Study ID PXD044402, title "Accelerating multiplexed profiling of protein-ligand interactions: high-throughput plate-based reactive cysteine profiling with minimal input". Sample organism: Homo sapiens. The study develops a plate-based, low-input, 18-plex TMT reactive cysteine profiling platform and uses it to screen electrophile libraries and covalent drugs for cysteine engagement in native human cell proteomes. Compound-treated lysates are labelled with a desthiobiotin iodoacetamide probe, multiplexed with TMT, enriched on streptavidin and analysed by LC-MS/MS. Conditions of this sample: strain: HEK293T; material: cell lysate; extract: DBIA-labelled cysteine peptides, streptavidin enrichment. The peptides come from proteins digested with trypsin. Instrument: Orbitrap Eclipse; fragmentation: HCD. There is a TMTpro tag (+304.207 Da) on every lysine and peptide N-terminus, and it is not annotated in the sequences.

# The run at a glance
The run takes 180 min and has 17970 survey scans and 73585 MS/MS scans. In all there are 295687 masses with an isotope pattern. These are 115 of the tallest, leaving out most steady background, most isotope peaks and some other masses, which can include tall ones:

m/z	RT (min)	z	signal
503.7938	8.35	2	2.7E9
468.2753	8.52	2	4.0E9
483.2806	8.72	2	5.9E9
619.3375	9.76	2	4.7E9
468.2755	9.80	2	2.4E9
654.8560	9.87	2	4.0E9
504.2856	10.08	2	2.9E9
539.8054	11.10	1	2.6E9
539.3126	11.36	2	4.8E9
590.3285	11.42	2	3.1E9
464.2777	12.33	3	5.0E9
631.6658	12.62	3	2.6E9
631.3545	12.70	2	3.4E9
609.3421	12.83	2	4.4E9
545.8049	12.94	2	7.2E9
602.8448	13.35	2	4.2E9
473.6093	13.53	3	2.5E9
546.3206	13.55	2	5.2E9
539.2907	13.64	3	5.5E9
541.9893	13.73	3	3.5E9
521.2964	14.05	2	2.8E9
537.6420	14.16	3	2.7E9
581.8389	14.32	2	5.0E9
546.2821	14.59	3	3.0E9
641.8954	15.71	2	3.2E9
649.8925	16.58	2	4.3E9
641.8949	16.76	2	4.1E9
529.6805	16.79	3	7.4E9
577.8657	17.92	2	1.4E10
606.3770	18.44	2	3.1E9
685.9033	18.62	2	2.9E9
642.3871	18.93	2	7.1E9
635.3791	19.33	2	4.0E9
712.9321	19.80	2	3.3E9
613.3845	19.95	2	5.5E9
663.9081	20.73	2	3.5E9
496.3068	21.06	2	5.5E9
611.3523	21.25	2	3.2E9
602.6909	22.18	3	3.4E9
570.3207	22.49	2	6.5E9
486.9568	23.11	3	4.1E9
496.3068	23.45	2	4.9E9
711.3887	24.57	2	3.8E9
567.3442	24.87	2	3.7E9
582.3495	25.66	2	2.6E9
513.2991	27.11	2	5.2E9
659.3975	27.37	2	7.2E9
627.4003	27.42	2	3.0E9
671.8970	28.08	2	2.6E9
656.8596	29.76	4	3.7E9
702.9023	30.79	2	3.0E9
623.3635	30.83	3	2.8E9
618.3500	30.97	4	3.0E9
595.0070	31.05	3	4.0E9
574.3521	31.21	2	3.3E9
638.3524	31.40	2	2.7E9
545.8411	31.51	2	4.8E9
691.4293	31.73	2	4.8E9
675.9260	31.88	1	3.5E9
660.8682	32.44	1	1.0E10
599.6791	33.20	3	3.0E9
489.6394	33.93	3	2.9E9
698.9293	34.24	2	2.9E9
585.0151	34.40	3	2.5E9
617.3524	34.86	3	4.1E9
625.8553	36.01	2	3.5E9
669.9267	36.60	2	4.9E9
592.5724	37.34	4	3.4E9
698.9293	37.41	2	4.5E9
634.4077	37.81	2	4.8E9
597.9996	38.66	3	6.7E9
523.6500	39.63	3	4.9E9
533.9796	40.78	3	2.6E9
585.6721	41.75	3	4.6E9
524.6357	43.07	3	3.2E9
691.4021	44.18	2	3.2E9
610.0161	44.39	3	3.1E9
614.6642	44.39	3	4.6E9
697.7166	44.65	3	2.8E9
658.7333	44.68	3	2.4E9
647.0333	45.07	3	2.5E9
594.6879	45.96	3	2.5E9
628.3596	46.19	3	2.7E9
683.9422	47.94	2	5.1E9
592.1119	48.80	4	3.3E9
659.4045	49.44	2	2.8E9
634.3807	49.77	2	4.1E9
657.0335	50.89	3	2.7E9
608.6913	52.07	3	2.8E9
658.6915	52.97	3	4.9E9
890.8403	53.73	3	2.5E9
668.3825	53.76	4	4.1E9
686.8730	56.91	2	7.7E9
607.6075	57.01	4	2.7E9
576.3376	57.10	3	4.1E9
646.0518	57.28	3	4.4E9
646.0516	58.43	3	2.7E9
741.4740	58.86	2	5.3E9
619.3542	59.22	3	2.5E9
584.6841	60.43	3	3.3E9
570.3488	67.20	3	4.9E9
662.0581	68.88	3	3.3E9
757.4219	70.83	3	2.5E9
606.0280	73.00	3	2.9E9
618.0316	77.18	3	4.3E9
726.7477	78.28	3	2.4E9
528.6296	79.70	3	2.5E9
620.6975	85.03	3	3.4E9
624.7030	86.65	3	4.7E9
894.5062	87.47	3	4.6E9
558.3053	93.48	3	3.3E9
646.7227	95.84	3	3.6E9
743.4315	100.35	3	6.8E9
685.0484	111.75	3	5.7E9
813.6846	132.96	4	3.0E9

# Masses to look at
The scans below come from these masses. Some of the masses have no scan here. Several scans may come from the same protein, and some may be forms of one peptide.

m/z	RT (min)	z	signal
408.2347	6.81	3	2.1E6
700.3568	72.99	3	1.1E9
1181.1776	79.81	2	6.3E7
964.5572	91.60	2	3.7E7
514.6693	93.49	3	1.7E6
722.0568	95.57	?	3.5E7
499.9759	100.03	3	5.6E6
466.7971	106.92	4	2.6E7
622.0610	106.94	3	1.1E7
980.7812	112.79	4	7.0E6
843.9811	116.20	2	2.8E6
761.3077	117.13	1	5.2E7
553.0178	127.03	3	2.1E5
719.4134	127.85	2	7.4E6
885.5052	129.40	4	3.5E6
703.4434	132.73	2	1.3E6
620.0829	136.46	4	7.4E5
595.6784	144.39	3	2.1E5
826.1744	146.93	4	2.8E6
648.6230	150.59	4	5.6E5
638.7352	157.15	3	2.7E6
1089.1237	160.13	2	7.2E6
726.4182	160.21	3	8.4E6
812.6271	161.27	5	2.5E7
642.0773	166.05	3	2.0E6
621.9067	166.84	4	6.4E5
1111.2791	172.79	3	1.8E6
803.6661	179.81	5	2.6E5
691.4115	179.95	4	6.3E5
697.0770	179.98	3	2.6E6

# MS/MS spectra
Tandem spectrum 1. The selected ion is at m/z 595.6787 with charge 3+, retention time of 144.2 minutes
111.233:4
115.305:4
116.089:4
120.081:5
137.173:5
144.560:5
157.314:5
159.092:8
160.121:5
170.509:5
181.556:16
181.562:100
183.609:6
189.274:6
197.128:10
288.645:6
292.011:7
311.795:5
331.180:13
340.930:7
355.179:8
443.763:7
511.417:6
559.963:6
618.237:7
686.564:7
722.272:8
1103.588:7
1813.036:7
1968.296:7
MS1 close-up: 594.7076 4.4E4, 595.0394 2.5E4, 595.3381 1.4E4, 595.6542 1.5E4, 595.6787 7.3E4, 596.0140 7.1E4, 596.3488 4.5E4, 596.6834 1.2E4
What each peak is: none made
Leading candidate: no peptide assigned

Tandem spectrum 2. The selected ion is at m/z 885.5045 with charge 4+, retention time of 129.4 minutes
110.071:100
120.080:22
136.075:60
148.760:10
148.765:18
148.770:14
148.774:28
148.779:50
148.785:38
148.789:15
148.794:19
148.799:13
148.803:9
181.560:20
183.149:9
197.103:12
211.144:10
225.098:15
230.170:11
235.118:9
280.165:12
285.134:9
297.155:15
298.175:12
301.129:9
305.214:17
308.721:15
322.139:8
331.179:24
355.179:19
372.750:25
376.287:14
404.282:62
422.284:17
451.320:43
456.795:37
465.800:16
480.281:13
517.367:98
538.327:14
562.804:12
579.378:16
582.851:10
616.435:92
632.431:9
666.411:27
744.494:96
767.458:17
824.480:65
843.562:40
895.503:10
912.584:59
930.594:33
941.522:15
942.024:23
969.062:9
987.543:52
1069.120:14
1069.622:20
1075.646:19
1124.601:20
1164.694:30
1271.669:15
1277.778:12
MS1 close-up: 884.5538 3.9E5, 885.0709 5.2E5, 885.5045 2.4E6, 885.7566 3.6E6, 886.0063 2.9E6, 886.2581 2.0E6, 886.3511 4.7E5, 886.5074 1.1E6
What each peak is:
m/z 451.32: y1
m/z 579.38: y2
m/z 666.41: y3
m/z 767.46: y4
m/z 824.48: y5
m/z 987.54: y6
m/z 1124.60: y7
m/z 562.80: y7^2
m/z 1271.67: y8
m/z 941.52: y14^2
m/z 404.28: b1
m/z 517.37: b2
m/z 616.44: b3
m/z 744.49: b4
m/z 843.56: b5
m/z 930.59: b6
m/z 1164.69: b8
m/z 1277.78: b9
m/z 912.58: b6-18
m/z 1075.65: b7-18
m/z 969.06: b16-18^2
m/z 1069.12: b18-18^2
m/z 1069.62: b18-17^2
m/z 376.29: a1
m/z 183.15: PL-28 internal
m/z 197.10: SH-28 internal
m/z 211.14: PL internal
m/z 225.10: SH internal
m/z 235.12: HP internal
m/z 280.17: PLS-18 internal
m/z 285.13: FH internal
m/z 298.18: PLS internal
m/z 301.13: HY internal
m/z 322.14: SYA internal
m/z 110.07: immonium H
m/z 120.08: immonium F
m/z 136.08: immonium Y
m/z 305.21: whole tag
m/z 942.02: y14^2+i
Leading candidate: VLVQVSYAIGVSHPLSISIFHYGTSQK, 99%

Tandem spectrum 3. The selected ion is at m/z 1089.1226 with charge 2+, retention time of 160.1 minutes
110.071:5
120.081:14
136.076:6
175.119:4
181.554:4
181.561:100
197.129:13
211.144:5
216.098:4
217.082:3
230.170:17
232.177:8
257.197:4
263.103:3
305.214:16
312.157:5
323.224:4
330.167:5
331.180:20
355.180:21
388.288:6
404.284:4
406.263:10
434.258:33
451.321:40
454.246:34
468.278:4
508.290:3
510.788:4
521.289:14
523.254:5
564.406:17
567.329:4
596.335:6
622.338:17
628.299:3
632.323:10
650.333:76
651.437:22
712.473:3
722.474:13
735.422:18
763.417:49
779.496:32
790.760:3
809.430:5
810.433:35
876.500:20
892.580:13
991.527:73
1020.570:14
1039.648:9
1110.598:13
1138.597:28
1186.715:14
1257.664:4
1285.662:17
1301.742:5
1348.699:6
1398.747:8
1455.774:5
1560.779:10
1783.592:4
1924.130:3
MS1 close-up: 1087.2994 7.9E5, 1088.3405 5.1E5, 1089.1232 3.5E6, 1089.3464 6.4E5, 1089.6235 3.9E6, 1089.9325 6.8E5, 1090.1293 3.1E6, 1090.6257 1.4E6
What each peak is:
m/z 451.32: y1
m/z 564.41: y2
m/z 651.44: y3
m/z 722.47: y4
m/z 779.50: y5
m/z 892.58: y6
m/z 1039.65: y7
m/z 1186.72: y8
m/z 1301.74: y9
m/z 434.26: b1
m/z 521.29: b2
m/z 650.33: b3
m/z 763.42: b4
m/z 876.50: b5
m/z 991.53: b6
m/z 1138.60: b7
m/z 1285.66: b8
m/z 1398.75: b9
m/z 1455.77: b10
m/z 632.32: b3-18
m/z 406.26: a1
m/z 622.34: a3
m/z 735.42: a4
m/z 1110.60: a7
m/z 1257.66: a8
m/z 216.10: GAS internal
m/z 217.08: SE internal
m/z 263.10: DF internal
m/z 312.16: SEI-18 internal
m/z 330.17: SEI internal
m/z 523.25: IDFF internal
m/z 120.08: immonium F
m/z 305.21: whole tag
Leading candidate: ESEIIDFFLGASLK, 99%

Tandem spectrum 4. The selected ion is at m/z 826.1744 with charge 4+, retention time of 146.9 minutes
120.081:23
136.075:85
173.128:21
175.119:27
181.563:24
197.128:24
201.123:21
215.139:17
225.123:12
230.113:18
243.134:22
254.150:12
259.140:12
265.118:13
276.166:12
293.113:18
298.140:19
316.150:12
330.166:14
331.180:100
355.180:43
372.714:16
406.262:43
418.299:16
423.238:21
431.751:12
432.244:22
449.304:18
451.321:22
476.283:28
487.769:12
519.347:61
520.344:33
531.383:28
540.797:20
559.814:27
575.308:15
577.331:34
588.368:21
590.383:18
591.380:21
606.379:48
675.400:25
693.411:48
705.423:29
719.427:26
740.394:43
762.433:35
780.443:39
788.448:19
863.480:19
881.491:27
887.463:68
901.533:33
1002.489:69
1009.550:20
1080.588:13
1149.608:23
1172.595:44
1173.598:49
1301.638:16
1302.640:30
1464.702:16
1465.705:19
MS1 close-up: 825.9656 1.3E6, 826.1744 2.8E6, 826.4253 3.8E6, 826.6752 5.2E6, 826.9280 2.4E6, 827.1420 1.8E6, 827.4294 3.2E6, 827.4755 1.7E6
What each peak is:
m/z 175.12: y1
m/z 276.17: y2
m/z 476.28: y4
m/z 577.33: y5
m/z 740.39: y6
m/z 887.46: y7
m/z 1002.49: y8
m/z 1172.60: y10
m/z 1301.64: y11
m/z 1464.70: y12
m/z 406.26: b1
m/z 519.35: b2
m/z 606.38: b3
m/z 693.41: b4
m/z 780.44: b5
m/z 881.49: b6
m/z 1009.55: b7
m/z 1080.59: b8
m/z 259.14: y2-17
m/z 588.37: b3-18
m/z 675.40: b4-18
m/z 762.43: b5-18
m/z 863.48: b6-18
m/z 1149.61: b9-18
m/z 173.13: LS-28 internal
m/z 197.13: IT-18 internal
m/z 201.12: LS internal
m/z 215.14: IT internal
m/z 225.12: IE-18 internal
m/z 230.11: TQ internal
m/z 243.13: IE internal
m/z 265.12: YT internal
m/z 293.11: YE internal
m/z 298.14: IDS-18 internal
m/z 316.15: IDS internal
m/z 330.17: SIE internal
m/z 120.08: immonium F
m/z 136.08: immonium Y
m/z 520.34: b2+i
m/z 1173.60: y10+i
m/z 1465.71: y12+i
Leading candidate: TLSSSTQASIEIDSLYEGIDFYTSITR, 99%

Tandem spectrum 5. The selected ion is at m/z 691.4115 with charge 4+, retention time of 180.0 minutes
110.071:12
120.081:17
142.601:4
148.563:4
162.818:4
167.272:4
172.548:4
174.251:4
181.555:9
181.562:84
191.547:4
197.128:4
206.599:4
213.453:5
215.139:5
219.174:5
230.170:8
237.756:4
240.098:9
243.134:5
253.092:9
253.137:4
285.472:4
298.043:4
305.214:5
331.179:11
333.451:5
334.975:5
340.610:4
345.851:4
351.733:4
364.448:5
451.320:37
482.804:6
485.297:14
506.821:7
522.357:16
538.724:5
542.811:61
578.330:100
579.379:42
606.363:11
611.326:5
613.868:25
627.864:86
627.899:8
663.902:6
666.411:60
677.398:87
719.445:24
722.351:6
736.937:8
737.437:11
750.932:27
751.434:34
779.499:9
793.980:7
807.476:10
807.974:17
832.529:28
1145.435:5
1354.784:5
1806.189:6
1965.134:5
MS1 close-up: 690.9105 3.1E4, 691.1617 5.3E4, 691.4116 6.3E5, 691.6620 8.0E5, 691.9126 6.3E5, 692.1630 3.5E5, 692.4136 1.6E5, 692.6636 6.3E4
What each peak is:
m/z 451.32: y1
m/z 522.36: y2
m/z 579.38: y3
m/z 666.41: y4
m/z 779.50: y5
m/z 606.36: b3
m/z 719.45: b4
m/z 832.53: b5
m/z 485.30: b6^2
m/z 542.81: b7^2
m/z 578.33: b8^2
m/z 627.86: b9^2
m/z 677.40: b10^2
m/z 750.93: b11^2
m/z 807.48: b12^2
m/z 215.14: IE-28 internal
m/z 243.13: IE internal
m/z 253.09: HD internal
m/z 110.07: immonium H
m/z 120.08: immonium F
m/z 305.21: whole tag
m/z 751.43: b11^2+i
m/z 807.97: b12^2+i
Leading candidate: MLGILHDAVVFLIEQLSGAK, 99%

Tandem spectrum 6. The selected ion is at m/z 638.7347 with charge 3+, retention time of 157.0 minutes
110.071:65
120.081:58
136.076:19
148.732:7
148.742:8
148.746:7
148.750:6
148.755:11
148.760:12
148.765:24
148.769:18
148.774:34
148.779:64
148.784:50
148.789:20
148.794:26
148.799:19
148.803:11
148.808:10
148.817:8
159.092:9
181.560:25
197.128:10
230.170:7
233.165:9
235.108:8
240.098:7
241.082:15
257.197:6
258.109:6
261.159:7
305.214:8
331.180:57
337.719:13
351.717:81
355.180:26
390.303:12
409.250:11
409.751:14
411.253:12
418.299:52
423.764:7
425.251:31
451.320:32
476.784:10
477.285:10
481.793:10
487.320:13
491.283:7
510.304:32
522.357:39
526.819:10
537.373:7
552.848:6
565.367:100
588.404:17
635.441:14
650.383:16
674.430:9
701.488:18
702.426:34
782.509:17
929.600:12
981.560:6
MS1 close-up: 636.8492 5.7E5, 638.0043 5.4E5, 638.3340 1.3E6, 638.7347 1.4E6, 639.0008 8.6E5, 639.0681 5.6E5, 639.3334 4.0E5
What each peak is:
m/z 451.32: y1
m/z 522.36: y2
m/z 635.44: y3
m/z 782.51: y4
m/z 418.30: b1
m/z 565.37: b2
m/z 702.43: b3
m/z 351.72: b3^2
m/z 425.25: b4^2
m/z 481.79: b5^2
m/z 510.30: b6^2
m/z 390.30: a1
m/z 537.37: a2
m/z 674.43: a3
m/z 233.17: FL-28 internal
m/z 261.16: FL internal
m/z 110.07: immonium H
m/z 120.08: immonium F
m/z 305.21: whole tag
Leading candidate: LFHFLGIFLAK, 99%

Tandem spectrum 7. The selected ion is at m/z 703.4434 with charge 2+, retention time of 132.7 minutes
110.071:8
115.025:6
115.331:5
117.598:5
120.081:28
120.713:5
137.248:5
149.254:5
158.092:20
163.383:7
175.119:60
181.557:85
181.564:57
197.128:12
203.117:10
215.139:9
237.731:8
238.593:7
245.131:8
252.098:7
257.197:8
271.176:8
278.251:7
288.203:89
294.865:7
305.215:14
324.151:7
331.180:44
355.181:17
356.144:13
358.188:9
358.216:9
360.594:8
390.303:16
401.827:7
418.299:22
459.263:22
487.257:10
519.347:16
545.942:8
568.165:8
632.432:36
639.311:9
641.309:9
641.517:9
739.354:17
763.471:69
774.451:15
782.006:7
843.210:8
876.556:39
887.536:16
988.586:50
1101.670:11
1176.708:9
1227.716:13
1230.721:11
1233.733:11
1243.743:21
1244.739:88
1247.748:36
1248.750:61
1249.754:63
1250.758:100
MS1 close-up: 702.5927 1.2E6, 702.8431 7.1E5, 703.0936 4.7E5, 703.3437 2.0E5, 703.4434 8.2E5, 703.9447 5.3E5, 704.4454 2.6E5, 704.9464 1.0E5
What each peak is:
m/z 175.12: y1
m/z 288.20: y2
m/z 774.45: y6
m/z 887.54: y7
m/z 988.59: y8
m/z 418.30: b1
m/z 519.35: b2
m/z 632.43: b3
m/z 763.47: b4
m/z 876.56: b5
m/z 158.09: y1-17
m/z 271.18: y2-17
m/z 390.30: a1
m/z 358.22: LML internal
m/z 459.26: TLML internal
m/z 487.26: MLLE internal
m/z 305.22: whole tag
Leading candidate: LTLMLLELR, 99%

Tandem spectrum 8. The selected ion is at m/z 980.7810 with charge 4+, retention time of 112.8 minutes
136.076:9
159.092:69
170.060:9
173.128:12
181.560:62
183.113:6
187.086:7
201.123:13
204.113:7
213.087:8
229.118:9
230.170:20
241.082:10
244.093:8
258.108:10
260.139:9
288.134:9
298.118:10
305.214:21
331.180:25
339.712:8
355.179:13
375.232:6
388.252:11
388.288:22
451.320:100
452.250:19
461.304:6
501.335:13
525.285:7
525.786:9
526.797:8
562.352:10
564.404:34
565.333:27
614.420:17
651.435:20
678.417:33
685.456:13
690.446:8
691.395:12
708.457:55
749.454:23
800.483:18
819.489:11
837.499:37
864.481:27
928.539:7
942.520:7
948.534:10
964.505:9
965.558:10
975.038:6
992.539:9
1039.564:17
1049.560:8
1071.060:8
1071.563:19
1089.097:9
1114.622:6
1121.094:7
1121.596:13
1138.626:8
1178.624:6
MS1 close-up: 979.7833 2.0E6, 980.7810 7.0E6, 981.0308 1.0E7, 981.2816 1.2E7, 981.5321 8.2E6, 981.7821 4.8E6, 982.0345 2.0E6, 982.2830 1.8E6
What each peak is:
m/z 451.32: y1
m/z 564.40: y2
m/z 651.44: y3
m/z 708.46: y4
m/z 837.50: y5
m/z 965.56: y6
m/z 452.25: b1
m/z 565.33: b2
m/z 678.42: b3
m/z 749.45: b4
m/z 864.48: b5
m/z 992.54: b6
m/z 1049.56: b7
m/z 1071.06: b13^2
m/z 690.45: y4-18
m/z 819.49: y5-18
m/z 948.53: y6-17
m/z 501.34: b2-64
m/z 614.42: b3-64
m/z 685.46: b4-64
m/z 800.48: b5-64
m/z 928.54: b6-64
m/z 173.13: VT-28 internal
m/z 183.11: VT-18 internal
m/z 201.12: VT internal
m/z 229.12: EV internal
m/z 244.09: DQ internal
m/z 258.11: QE internal
m/z 260.14: TW-28 internal
m/z 288.13: TW internal
m/z 562.35: KE internal
m/z 691.40: KEE internal
m/z 159.09: immonium W
m/z 305.21: whole tag
m/z 1071.56: b13^2+i
Leading candidate: M(+15.99)LLADQGQSWKEEVVTVETWQEGSLK, 99%

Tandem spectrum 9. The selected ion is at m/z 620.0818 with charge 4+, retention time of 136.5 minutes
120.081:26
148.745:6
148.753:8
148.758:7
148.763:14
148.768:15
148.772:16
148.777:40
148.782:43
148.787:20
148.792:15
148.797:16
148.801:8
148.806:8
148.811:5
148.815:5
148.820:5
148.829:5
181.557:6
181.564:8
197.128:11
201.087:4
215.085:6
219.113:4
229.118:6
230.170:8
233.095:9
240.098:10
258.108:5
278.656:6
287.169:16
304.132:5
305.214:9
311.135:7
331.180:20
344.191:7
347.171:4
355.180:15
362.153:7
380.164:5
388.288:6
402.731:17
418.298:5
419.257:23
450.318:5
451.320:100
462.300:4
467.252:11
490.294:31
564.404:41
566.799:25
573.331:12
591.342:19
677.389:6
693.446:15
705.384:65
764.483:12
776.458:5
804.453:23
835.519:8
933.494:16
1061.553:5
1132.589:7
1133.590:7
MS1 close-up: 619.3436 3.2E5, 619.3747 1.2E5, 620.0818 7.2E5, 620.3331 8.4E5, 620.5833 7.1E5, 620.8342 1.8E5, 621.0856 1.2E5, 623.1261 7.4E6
What each peak is:
m/z 451.32: y1
m/z 564.40: y2
m/z 693.45: y3
m/z 764.48: y4
m/z 835.52: y5
m/z 419.26: b1
m/z 490.29: b2
m/z 591.34: b3
m/z 705.38: b4
m/z 804.45: b5
m/z 933.49: b6
m/z 1061.55: b7
m/z 1132.59: b8
m/z 573.33: b3-18
m/z 462.30: a2
m/z 677.39: a4
m/z 776.46: a5
m/z 201.09: AE internal
m/z 215.09: MT-18 internal
m/z 219.11: AF internal
m/z 229.12: VE internal
m/z 233.10: MT internal
m/z 240.10: EQ-18 internal
m/z 258.11: EQ internal
m/z 304.13: TMA internal
m/z 347.17: QAF internal
m/z 362.15: FMT-18 internal
m/z 380.16: FMT internal
m/z 120.08: immonium F
m/z 305.21: whole tag
m/z 1133.59: b8+i
Leading candidate: NATNVEQAFMTMAAEIK, 99%

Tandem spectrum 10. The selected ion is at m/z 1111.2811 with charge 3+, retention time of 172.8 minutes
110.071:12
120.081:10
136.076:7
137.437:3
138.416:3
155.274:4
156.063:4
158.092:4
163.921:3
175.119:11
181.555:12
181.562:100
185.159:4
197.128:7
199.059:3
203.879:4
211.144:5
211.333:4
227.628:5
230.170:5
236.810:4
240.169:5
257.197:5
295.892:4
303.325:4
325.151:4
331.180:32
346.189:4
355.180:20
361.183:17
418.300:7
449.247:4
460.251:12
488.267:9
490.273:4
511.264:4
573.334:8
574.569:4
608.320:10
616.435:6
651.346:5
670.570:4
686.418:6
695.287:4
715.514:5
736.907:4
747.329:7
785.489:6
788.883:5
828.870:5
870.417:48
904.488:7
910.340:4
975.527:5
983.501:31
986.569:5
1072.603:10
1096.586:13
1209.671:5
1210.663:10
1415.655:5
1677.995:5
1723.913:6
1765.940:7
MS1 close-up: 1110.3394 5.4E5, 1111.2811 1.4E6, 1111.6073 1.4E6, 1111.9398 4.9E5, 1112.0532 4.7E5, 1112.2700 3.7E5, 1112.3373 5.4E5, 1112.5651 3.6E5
What each peak is:
m/z 175.12: y1
m/z 785.49: y7
m/z 1072.60: y10
m/z 1765.94: y17
m/z 608.32: b3
m/z 870.42: b5
m/z 983.50: b6
m/z 1096.59: b7
m/z 1209.67: b8
m/z 158.09: y1-17
m/z 110.07: immonium H
m/z 120.08: immonium F
m/z 1210.66: b8+i
Leading candidate: ESSFDIILSGLVPGSTTLHSAEILAEIAR with an M+1 precursor, 90%

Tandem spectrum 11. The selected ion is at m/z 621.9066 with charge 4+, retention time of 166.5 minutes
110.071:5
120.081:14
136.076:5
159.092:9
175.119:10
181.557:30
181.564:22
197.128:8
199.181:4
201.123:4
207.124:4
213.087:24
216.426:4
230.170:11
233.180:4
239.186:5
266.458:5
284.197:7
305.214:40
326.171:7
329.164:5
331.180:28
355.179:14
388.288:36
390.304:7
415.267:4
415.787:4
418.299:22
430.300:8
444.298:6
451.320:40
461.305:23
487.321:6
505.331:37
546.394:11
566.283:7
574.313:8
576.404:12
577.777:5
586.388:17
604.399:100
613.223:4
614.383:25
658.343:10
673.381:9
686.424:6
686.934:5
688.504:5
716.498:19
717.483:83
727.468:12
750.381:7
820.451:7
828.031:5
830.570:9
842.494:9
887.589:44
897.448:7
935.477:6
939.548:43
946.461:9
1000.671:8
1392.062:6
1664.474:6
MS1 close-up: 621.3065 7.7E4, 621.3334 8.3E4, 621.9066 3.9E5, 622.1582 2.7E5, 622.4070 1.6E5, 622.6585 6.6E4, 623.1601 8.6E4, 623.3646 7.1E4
What each peak is:
m/z 451.32: y1
m/z 614.38: y2
m/z 727.47: y3
m/z 842.49: y4
m/z 939.55: y5
m/z 686.42: y6^2
m/z 828.03: y9^2
m/z 418.30: b1
m/z 505.33: b2
m/z 604.40: b3
m/z 717.48: b4
m/z 830.57: b5
m/z 887.59: b6
m/z 1000.67: b7
m/z 487.32: b2-18
m/z 586.39: b3-18
m/z 390.30: a1
m/z 576.40: a3
m/z 213.09: PD internal
m/z 284.20: ILG internal
m/z 326.17: PDL internal
m/z 546.39: LK internal
m/z 716.50: GLLK internal
m/z 136.08: immonium Y
m/z 305.21: whole tag
m/z 686.93: y6^2+i
Leading candidate: LSVILGLLKPDLYK, 99%

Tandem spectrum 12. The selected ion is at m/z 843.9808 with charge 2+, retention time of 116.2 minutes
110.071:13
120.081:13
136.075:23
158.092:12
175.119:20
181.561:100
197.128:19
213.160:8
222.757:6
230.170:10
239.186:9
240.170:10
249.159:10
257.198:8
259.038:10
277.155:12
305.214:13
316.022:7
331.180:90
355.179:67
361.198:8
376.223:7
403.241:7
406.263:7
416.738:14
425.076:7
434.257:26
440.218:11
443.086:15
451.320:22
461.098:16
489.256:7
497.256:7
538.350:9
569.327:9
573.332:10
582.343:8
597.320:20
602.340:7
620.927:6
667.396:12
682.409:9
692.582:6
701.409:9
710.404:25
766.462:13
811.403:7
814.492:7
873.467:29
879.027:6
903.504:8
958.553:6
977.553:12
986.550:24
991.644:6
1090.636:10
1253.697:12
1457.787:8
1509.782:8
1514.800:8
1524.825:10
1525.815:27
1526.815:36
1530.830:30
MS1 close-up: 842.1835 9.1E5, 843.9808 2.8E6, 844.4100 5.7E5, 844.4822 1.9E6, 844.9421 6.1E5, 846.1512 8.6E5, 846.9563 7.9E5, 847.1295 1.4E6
What each peak is:
m/z 175.12: y1
m/z 361.20: y2
m/z 489.26: y3
m/z 602.34: y4
m/z 701.41: y5
m/z 814.49: y6
m/z 977.55: y7
m/z 1090.64: y8
m/z 1253.70: y9
m/z 434.26: b1
m/z 597.32: b2
m/z 710.40: b3
m/z 873.47: b4
m/z 986.55: b5
m/z 158.09: y1-17
m/z 406.26: a1
m/z 569.33: a2
m/z 682.41: a3
m/z 958.55: a5
m/z 376.22: YLV internal
m/z 440.22: YIY internal
m/z 136.08: immonium Y
m/z 305.21: whole tag
Leading candidate: EYIYLVIQWR, 99%

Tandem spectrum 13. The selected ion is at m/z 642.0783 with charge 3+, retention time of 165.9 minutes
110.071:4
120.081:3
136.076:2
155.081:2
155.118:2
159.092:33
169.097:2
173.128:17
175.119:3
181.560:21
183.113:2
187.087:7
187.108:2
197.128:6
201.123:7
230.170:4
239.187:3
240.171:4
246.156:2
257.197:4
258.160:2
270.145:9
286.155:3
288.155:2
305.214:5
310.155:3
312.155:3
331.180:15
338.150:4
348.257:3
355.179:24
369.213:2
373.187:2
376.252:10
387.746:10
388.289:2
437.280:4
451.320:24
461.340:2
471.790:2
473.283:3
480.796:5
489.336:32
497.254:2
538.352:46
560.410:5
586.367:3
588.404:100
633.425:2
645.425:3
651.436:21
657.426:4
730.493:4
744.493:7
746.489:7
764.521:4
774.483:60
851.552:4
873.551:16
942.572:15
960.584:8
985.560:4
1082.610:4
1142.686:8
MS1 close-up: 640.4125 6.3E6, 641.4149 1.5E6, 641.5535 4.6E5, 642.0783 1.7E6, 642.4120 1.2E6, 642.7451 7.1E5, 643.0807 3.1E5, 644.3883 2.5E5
What each peak is:
m/z 451.32: y1
m/z 538.35: y2
m/z 651.44: y3
m/z 764.52: y4
m/z 851.55: y5
m/z 376.25: b1
m/z 489.34: b2
m/z 588.40: b3
m/z 774.48: b4
m/z 873.55: b5
m/z 960.58: b6
m/z 633.43: y3-18
m/z 942.57: b6-18
m/z 1142.69: b8-18
m/z 348.26: a1
m/z 461.34: a2
m/z 560.41: a3
m/z 746.49: a4
m/z 169.10: VS-18 internal
m/z 173.13: SL-28 internal
m/z 183.11: SL-18 internal
m/z 187.11: VS internal
m/z 201.12: SL internal
m/z 258.16: VW-28 internal
m/z 270.15: SLS-18 internal
m/z 286.16: VW internal
m/z 288.16: SLS internal
m/z 355.18: WVS-18 internal
m/z 373.19: WVS internal
m/z 159.09: immonium W
m/z 305.21: whole tag
Leading candidate: ALVWVSLSLLSK, 99%

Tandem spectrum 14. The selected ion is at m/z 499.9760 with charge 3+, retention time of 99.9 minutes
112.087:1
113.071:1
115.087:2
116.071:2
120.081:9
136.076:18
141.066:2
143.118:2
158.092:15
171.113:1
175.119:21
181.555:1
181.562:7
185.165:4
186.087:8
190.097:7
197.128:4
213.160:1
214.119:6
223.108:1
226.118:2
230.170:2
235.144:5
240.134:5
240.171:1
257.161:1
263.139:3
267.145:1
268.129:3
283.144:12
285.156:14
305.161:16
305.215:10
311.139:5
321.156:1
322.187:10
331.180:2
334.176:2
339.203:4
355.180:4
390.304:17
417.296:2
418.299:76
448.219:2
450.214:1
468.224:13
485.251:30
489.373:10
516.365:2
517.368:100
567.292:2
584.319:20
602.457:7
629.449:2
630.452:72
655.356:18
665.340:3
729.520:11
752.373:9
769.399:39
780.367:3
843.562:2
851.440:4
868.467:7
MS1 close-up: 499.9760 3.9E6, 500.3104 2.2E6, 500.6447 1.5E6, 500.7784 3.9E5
What each peak is:
m/z 175.12: y1
m/z 322.19: y2
m/z 485.25: y3
m/z 584.32: y4
m/z 655.36: y5
m/z 769.40: y6
m/z 868.47: y7
m/z 418.30: b1
m/z 517.37: b2
m/z 630.45: b3
m/z 729.52: b4
m/z 843.56: b5
m/z 158.09: y1-17
m/z 305.16: y2-17
m/z 468.22: y3-17
m/z 567.29: y4-17
m/z 752.37: y6-17
m/z 851.44: y7-17
m/z 390.30: a1
m/z 489.37: a2
m/z 602.46: a3
m/z 143.12: AV-28 internal
m/z 171.11: AV internal
m/z 185.17: VL-28 internal
m/z 186.09: NA internal
m/z 213.16: VL internal
m/z 214.12: VN internal
m/z 235.14: VY-28 internal
m/z 263.14: VY internal
m/z 283.14: YF-28 internal
m/z 285.16: VNA internal
m/z 311.14: YF internal
m/z 334.18: AVY internal
m/z 448.22: NAVY internal
m/z 112.09: immonium R-17
m/z 120.08: immonium F
m/z 136.08: immonium Y
m/z 305.22: whole tag
Leading candidate: LVLVNAVYFR, 99%

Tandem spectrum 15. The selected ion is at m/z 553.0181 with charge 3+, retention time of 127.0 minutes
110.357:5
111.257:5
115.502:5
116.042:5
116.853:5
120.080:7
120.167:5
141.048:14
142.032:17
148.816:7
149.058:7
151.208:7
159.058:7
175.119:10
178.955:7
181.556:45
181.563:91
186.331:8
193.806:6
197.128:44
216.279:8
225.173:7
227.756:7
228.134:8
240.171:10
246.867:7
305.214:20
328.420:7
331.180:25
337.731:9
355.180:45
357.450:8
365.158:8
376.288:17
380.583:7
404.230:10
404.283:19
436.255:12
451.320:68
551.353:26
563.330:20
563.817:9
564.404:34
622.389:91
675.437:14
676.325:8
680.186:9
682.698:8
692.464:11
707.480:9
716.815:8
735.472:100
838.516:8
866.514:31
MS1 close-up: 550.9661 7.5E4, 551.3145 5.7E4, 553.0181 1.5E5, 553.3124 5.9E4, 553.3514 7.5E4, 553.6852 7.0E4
What each peak is:
m/z 451.32: y1
m/z 564.40: y2
m/z 692.46: y3
m/z 404.28: b1
m/z 551.35: b2
m/z 622.39: b3
m/z 735.47: b4
m/z 866.51: b5
m/z 675.44: y3-17
m/z 376.29: a1
m/z 707.48: a4
m/z 838.52: a5
m/z 228.13: VQ internal
m/z 120.08: immonium F
m/z 305.21: whole tag
Leading candidate: VFALMVQLK, 98%

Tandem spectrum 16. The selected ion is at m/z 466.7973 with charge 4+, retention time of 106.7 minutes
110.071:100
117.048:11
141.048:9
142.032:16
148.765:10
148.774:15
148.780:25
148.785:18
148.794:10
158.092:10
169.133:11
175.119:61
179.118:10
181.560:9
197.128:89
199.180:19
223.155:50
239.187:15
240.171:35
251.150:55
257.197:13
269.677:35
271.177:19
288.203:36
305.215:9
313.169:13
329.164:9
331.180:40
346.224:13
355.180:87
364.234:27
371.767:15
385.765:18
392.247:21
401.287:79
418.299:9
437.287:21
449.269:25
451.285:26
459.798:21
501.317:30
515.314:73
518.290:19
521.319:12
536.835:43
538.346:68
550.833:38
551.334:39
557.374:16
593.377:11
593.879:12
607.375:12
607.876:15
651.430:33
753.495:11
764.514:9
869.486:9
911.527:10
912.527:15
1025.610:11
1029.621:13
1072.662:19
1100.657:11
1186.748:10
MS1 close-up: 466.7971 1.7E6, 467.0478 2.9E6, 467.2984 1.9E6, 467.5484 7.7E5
What each peak is:
m/z 175.12: y1
m/z 288.20: y2
m/z 401.29: y3
m/z 538.35: y4
m/z 269.68: y4^2
m/z 651.43: y5
m/z 764.51: y6
m/z 418.30: b1
m/z 385.77: b4^2
m/z 451.29: b5^2
m/z 1029.62: b6
m/z 515.31: b6^2
m/z 1100.66: b7
m/z 550.83: b7^2
m/z 607.38: b8^2
m/z 158.09: y1-17
m/z 271.18: y2-17
m/z 521.32: y4-17
m/z 557.37: b2-17
m/z 753.50: b4-17
m/z 1072.66: a7
m/z 169.13: PV-28 internal
m/z 197.13: PV internal
m/z 223.16: LH-28 internal
m/z 251.15: LH internal
m/z 364.23: LLH internal
m/z 110.07: immonium H
m/z 305.22: whole tag
m/z 551.33: b7^2+i
m/z 607.88: b8^2+i
Leading candidate: IRPVMQALLHIIR, 99%

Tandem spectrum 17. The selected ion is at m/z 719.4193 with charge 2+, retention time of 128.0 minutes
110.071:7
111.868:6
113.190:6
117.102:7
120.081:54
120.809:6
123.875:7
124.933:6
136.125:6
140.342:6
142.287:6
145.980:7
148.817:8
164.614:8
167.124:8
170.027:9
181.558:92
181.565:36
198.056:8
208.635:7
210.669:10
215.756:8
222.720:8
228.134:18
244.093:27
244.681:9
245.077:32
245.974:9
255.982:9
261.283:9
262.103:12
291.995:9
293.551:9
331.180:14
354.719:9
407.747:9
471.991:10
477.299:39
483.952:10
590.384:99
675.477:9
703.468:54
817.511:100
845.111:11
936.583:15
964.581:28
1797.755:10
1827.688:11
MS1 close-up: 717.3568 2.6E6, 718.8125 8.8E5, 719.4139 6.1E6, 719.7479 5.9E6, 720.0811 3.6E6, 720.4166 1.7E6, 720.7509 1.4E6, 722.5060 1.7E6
What each peak is:
m/z 262.10: y2
m/z 477.30: b2
m/z 590.38: b3
m/z 703.47: b4
m/z 817.51: b5
m/z 964.58: b6
m/z 244.09: y2-18
m/z 245.08: y2-17
m/z 675.48: a4
m/z 936.58: a6
m/z 228.13: IN internal
m/z 120.08: immonium F
Leading candidate: TALINFLVQD, 99%

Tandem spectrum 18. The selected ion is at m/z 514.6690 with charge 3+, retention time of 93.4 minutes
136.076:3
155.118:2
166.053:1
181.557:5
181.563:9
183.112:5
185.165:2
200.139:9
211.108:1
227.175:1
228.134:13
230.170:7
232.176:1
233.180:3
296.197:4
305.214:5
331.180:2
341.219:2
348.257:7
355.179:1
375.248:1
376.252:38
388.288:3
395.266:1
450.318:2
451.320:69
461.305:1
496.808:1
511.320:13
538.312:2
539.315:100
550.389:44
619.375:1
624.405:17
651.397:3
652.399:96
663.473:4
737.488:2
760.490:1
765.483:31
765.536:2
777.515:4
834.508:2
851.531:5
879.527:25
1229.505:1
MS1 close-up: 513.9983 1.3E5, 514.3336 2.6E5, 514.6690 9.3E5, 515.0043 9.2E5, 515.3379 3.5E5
What each peak is:
m/z 451.32: y1
m/z 550.39: y2
m/z 663.47: y3
m/z 777.52: y4
m/z 376.25: b1
m/z 539.32: b2
m/z 652.40: b3
m/z 765.48: b4
m/z 879.53: b5
m/z 760.49: y4-17
m/z 348.26: a1
m/z 511.32: a2
m/z 624.41: a3
m/z 737.49: a4
m/z 851.53: a5
m/z 200.14: LN-28 internal
m/z 227.18: IL internal
m/z 228.13: LN internal
m/z 341.22: ILN internal
m/z 136.08: immonium Y
m/z 305.21: whole tag
Leading candidate: AYILNLVK, 99%

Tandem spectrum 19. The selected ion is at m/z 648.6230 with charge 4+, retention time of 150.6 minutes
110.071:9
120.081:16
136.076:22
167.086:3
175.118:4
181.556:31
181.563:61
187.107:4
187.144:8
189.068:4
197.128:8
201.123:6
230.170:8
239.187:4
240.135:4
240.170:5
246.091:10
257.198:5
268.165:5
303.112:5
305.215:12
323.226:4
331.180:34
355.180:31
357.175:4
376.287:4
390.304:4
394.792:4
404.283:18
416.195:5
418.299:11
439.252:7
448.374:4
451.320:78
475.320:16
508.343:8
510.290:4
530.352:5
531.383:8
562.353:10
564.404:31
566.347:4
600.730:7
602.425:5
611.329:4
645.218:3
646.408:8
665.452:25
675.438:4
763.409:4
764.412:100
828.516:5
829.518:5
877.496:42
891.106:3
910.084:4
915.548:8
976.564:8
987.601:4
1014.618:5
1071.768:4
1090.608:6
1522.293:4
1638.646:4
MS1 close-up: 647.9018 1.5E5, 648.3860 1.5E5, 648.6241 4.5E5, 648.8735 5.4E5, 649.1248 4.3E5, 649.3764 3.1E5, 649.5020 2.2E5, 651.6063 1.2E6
What each peak is:
m/z 451.32: y1
m/z 564.40: y2
m/z 665.45: y3
m/z 828.52: y4
m/z 915.55: y5
m/z 1014.62: y6
m/z 404.28: b1
m/z 475.32: b2
m/z 562.35: b3
m/z 764.41: b5
m/z 877.50: b6
m/z 976.56: b7
m/z 1090.61: b8
m/z 376.29: a1
m/z 187.11: SV internal
m/z 189.07: MG internal
m/z 201.12: IS internal
m/z 246.09: NM internal
m/z 303.11: NMG internal
m/z 416.20: NMGI internal
m/z 136.08: immonium Y
m/z 305.22: whole tag
Leading candidate: VASSDLVNMGISVVSYTLK, 99%

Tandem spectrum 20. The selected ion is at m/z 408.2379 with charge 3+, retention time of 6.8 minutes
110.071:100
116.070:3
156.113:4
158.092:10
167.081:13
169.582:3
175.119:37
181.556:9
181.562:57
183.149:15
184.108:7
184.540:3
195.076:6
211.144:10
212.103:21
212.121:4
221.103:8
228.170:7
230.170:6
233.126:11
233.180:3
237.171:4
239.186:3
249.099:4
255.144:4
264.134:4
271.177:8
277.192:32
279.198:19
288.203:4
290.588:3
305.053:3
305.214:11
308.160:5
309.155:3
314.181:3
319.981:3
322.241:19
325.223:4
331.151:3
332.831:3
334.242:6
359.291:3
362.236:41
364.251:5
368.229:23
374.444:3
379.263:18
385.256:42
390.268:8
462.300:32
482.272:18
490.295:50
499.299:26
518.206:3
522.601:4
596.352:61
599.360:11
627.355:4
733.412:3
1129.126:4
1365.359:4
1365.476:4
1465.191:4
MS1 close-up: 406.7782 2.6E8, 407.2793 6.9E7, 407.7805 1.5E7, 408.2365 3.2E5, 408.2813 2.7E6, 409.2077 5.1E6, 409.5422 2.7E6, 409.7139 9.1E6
What each peak is:
m/z 175.12: y1
m/z 288.20: y2
m/z 385.26: y3
m/z 499.30: y4
m/z 596.35: y5
m/z 733.41: y6
m/z 362.24: b1
m/z 490.30: b2
m/z 627.36: b3
m/z 314.18: b3^2
m/z 158.09: y1-17
m/z 271.18: y2-17
m/z 368.23: y3-17
m/z 482.27: y4-17
m/z 334.24: a1
m/z 462.30: a2
m/z 599.36: a3
m/z 183.15: PL-28 internal
m/z 184.11: PN-28 internal
m/z 211.14: PL internal
m/z 212.10: PN internal
m/z 309.16: PNP internal
m/z 110.07: immonium H
m/z 305.21: whole tag
Leading candidate: GQHPNPLR, 95%

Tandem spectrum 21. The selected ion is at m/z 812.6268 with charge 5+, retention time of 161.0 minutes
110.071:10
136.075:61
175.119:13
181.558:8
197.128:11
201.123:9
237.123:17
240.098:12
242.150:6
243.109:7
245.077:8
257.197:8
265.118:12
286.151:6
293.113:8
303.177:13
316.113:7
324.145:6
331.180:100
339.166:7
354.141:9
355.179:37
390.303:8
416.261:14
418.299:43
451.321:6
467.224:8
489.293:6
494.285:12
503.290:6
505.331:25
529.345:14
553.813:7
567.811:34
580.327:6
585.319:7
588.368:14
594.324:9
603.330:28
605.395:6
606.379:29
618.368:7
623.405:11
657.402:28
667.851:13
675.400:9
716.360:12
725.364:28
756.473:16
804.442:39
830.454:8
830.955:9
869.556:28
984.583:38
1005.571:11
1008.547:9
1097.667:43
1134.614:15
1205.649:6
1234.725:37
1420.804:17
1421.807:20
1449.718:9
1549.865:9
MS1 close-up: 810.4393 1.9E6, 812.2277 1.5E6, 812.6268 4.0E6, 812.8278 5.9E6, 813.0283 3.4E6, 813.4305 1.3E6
What each peak is:
m/z 175.12: y1
m/z 503.29: y8^2
m/z 567.81: y9^2
m/z 1005.57: b6
m/z 1134.61: b7
m/z 494.29: y8-18^2
Leading candidate: IPMDIMEQQPFLSDSKPSDRERSPTFLER with an M+1 precursor, 55%; IQEELEHLNQASEEINQVELQLDEARTTYRR, 10%; other, 35%
Another sequence also explains some of the peaks.

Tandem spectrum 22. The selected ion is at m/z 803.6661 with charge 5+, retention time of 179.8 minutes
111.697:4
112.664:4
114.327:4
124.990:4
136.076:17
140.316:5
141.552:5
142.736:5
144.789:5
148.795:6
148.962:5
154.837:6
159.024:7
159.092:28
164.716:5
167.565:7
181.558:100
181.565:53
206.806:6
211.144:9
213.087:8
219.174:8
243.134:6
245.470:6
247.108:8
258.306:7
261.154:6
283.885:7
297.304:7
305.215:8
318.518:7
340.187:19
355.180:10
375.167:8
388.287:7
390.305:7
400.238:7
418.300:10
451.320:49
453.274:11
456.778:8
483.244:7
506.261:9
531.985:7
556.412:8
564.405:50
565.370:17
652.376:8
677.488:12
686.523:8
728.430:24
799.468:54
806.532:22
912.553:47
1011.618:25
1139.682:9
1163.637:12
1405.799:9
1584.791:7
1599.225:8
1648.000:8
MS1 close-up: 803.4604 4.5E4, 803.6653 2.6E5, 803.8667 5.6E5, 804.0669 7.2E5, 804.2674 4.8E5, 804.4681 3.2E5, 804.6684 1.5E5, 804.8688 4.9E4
What each peak is:
m/z 451.32: y1
m/z 564.41: y2
m/z 677.49: y3
m/z 806.53: y4
m/z 418.30: b1
m/z 565.37: b2
m/z 728.43: b3
m/z 799.47: b4
m/z 912.55: b5
m/z 1011.62: b6
m/z 1139.68: b7
m/z 390.31: a1
m/z 211.14: LP internal
m/z 243.13: LE internal
m/z 340.19: PLE internal
m/z 453.27: LPLE internal
m/z 506.26: QYTL internal
m/z 136.08: immonium Y
m/z 159.09: immonium W
m/z 305.22: whole tag
Leading candidate: IFYALVQYTLPLELINQQNLTEWIEILK, 90%

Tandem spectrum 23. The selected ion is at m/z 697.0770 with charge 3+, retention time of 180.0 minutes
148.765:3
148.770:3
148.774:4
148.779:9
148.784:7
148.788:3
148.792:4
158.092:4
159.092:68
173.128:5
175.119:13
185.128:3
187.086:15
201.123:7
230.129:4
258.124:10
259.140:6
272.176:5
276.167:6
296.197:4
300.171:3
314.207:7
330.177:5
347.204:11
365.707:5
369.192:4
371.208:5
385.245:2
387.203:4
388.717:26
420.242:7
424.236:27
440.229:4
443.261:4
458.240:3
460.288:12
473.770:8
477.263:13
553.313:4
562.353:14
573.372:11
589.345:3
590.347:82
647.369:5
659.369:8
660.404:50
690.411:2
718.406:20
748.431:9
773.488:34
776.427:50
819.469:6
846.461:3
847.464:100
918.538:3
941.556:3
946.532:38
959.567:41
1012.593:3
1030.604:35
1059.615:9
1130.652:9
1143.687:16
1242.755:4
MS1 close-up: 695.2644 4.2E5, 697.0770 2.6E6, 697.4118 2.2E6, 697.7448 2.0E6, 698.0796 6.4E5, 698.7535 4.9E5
What each peak is:
m/z 175.12: y1
m/z 276.17: y2
m/z 347.20: y3
m/z 460.29: y4
m/z 573.37: y5
m/z 660.40: y6
m/z 773.49: y7
m/z 959.57: y8
m/z 1030.60: y9
m/z 1143.69: y10
m/z 1242.76: y11
m/z 420.24: b1
m/z 477.26: b2
m/z 590.35: b3
m/z 776.43: b4
m/z 847.46: b5
m/z 946.53: b6
m/z 1059.62: b7
m/z 1130.65: b8
m/z 158.09: y1-17
m/z 259.14: y2-17
m/z 330.18: y3-17
m/z 443.26: y4-17
m/z 941.56: y8-18
m/z 1012.59: y9-18
m/z 562.35: a3
m/z 748.43: a4
m/z 819.47: a5
m/z 918.54: a6
m/z 173.13: LS-28 internal
m/z 185.13: LA internal
m/z 201.12: LS internal
m/z 230.13: WA-28 internal
m/z 258.12: WA internal
m/z 272.18: LW-28 internal
m/z 296.20: LSI-18 internal
m/z 300.17: LW internal
m/z 314.21: LSI internal
m/z 369.19: WLS-18 internal
m/z 371.21: LWA internal
m/z 385.25: SILA internal
m/z 387.20: WLS internal
m/z 458.24: AWLS internal
m/z 159.09: immonium W
Leading candidate: DGLWAVLAWLSILATR, 99%

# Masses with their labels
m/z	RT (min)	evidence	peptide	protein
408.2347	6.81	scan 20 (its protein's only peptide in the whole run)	GQHPNPLR	PAFAH1B3 (rests on one peptide)
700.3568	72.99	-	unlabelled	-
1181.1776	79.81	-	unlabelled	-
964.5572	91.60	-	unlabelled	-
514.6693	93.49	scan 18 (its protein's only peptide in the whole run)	AYILNLVK	CCT4 (rests on one peptide)
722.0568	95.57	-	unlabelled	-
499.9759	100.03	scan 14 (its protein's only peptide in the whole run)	LVLVNAVYFR	SERPINB6 (rests on one peptide)
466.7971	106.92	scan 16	IRPVMQALLHIIR	IPO7
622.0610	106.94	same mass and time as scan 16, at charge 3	IRPVMQALLHIIR	IPO7
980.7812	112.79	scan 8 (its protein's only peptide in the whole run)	M(+15.99)LLADQGQSWKEEVVTVETWQEGSLK	GSTP1 (rests on one peptide)
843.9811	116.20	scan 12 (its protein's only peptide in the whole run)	EYIYLVIQWR	NEDD4 (rests on one peptide)
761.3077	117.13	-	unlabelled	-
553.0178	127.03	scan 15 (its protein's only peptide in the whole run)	VFALMVQLK	CCHCR1 (rests on one peptide)
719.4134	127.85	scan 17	TALINFLVQD	LARS2
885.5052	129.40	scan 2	VLVQVSYAIGVSHPLSISIFHYGTSQK	MAT2A
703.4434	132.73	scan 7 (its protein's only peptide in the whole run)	LTLMLLELR	PCNT (rests on one peptide)
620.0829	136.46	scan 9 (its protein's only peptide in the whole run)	NATNVEQAFMTMAAEIK	RAB1B (or a close relative) (rests on one peptide)
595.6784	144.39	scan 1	unlabelled	-
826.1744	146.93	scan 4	TLSSSTQASIEIDSLYEGIDFYTSITR	HSPA8
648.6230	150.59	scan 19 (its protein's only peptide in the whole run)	VASSDLVNMGISVVSYTLK	FLOT1 (rests on one peptide)
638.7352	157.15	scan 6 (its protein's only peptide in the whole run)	LFHFLGIFLAK	HECTD1 (rests on one peptide)
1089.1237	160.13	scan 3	ESEIIDFFLGASLK	RPS2
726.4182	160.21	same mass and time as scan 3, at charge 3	ESEIIDFFLGASLK	RPS2
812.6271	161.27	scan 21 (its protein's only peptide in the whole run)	IPMDIMEQQPFLSDSKPSDRERSPTFLER with an M+1 precursor (uncertain)	SLC4A4, if the peptide is right (rests on one peptide)
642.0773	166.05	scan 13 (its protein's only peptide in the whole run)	ALVWVSLSLLSK	POP1 (rests on one peptide)
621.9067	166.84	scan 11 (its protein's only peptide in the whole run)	LSVILGLLKPDLYK	TTI2 (rests on one peptide)
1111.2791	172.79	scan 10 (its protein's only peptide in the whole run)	ESSFDIILSGLVPGSTTLHSAEILAEIAR with an M+1 precursor	CIAPIN1 (rests on one peptide)
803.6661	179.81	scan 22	IFYALVQYTLPLELINQQNLTEWIEILK	IPO7
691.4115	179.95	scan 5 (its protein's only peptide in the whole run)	MLGILHDAVVFLIEQLSGAK	KMT2A (rests on one peptide)
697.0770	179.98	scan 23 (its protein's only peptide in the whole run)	DGLWAVLAWLSILATR	PGM1 (rests on one peptide)

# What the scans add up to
- Scans 16 and 22: 2 peptides of Importin-7 (IPO7, O95373). These scans cover residues 206-233 and 539-551 of its 1038 residues.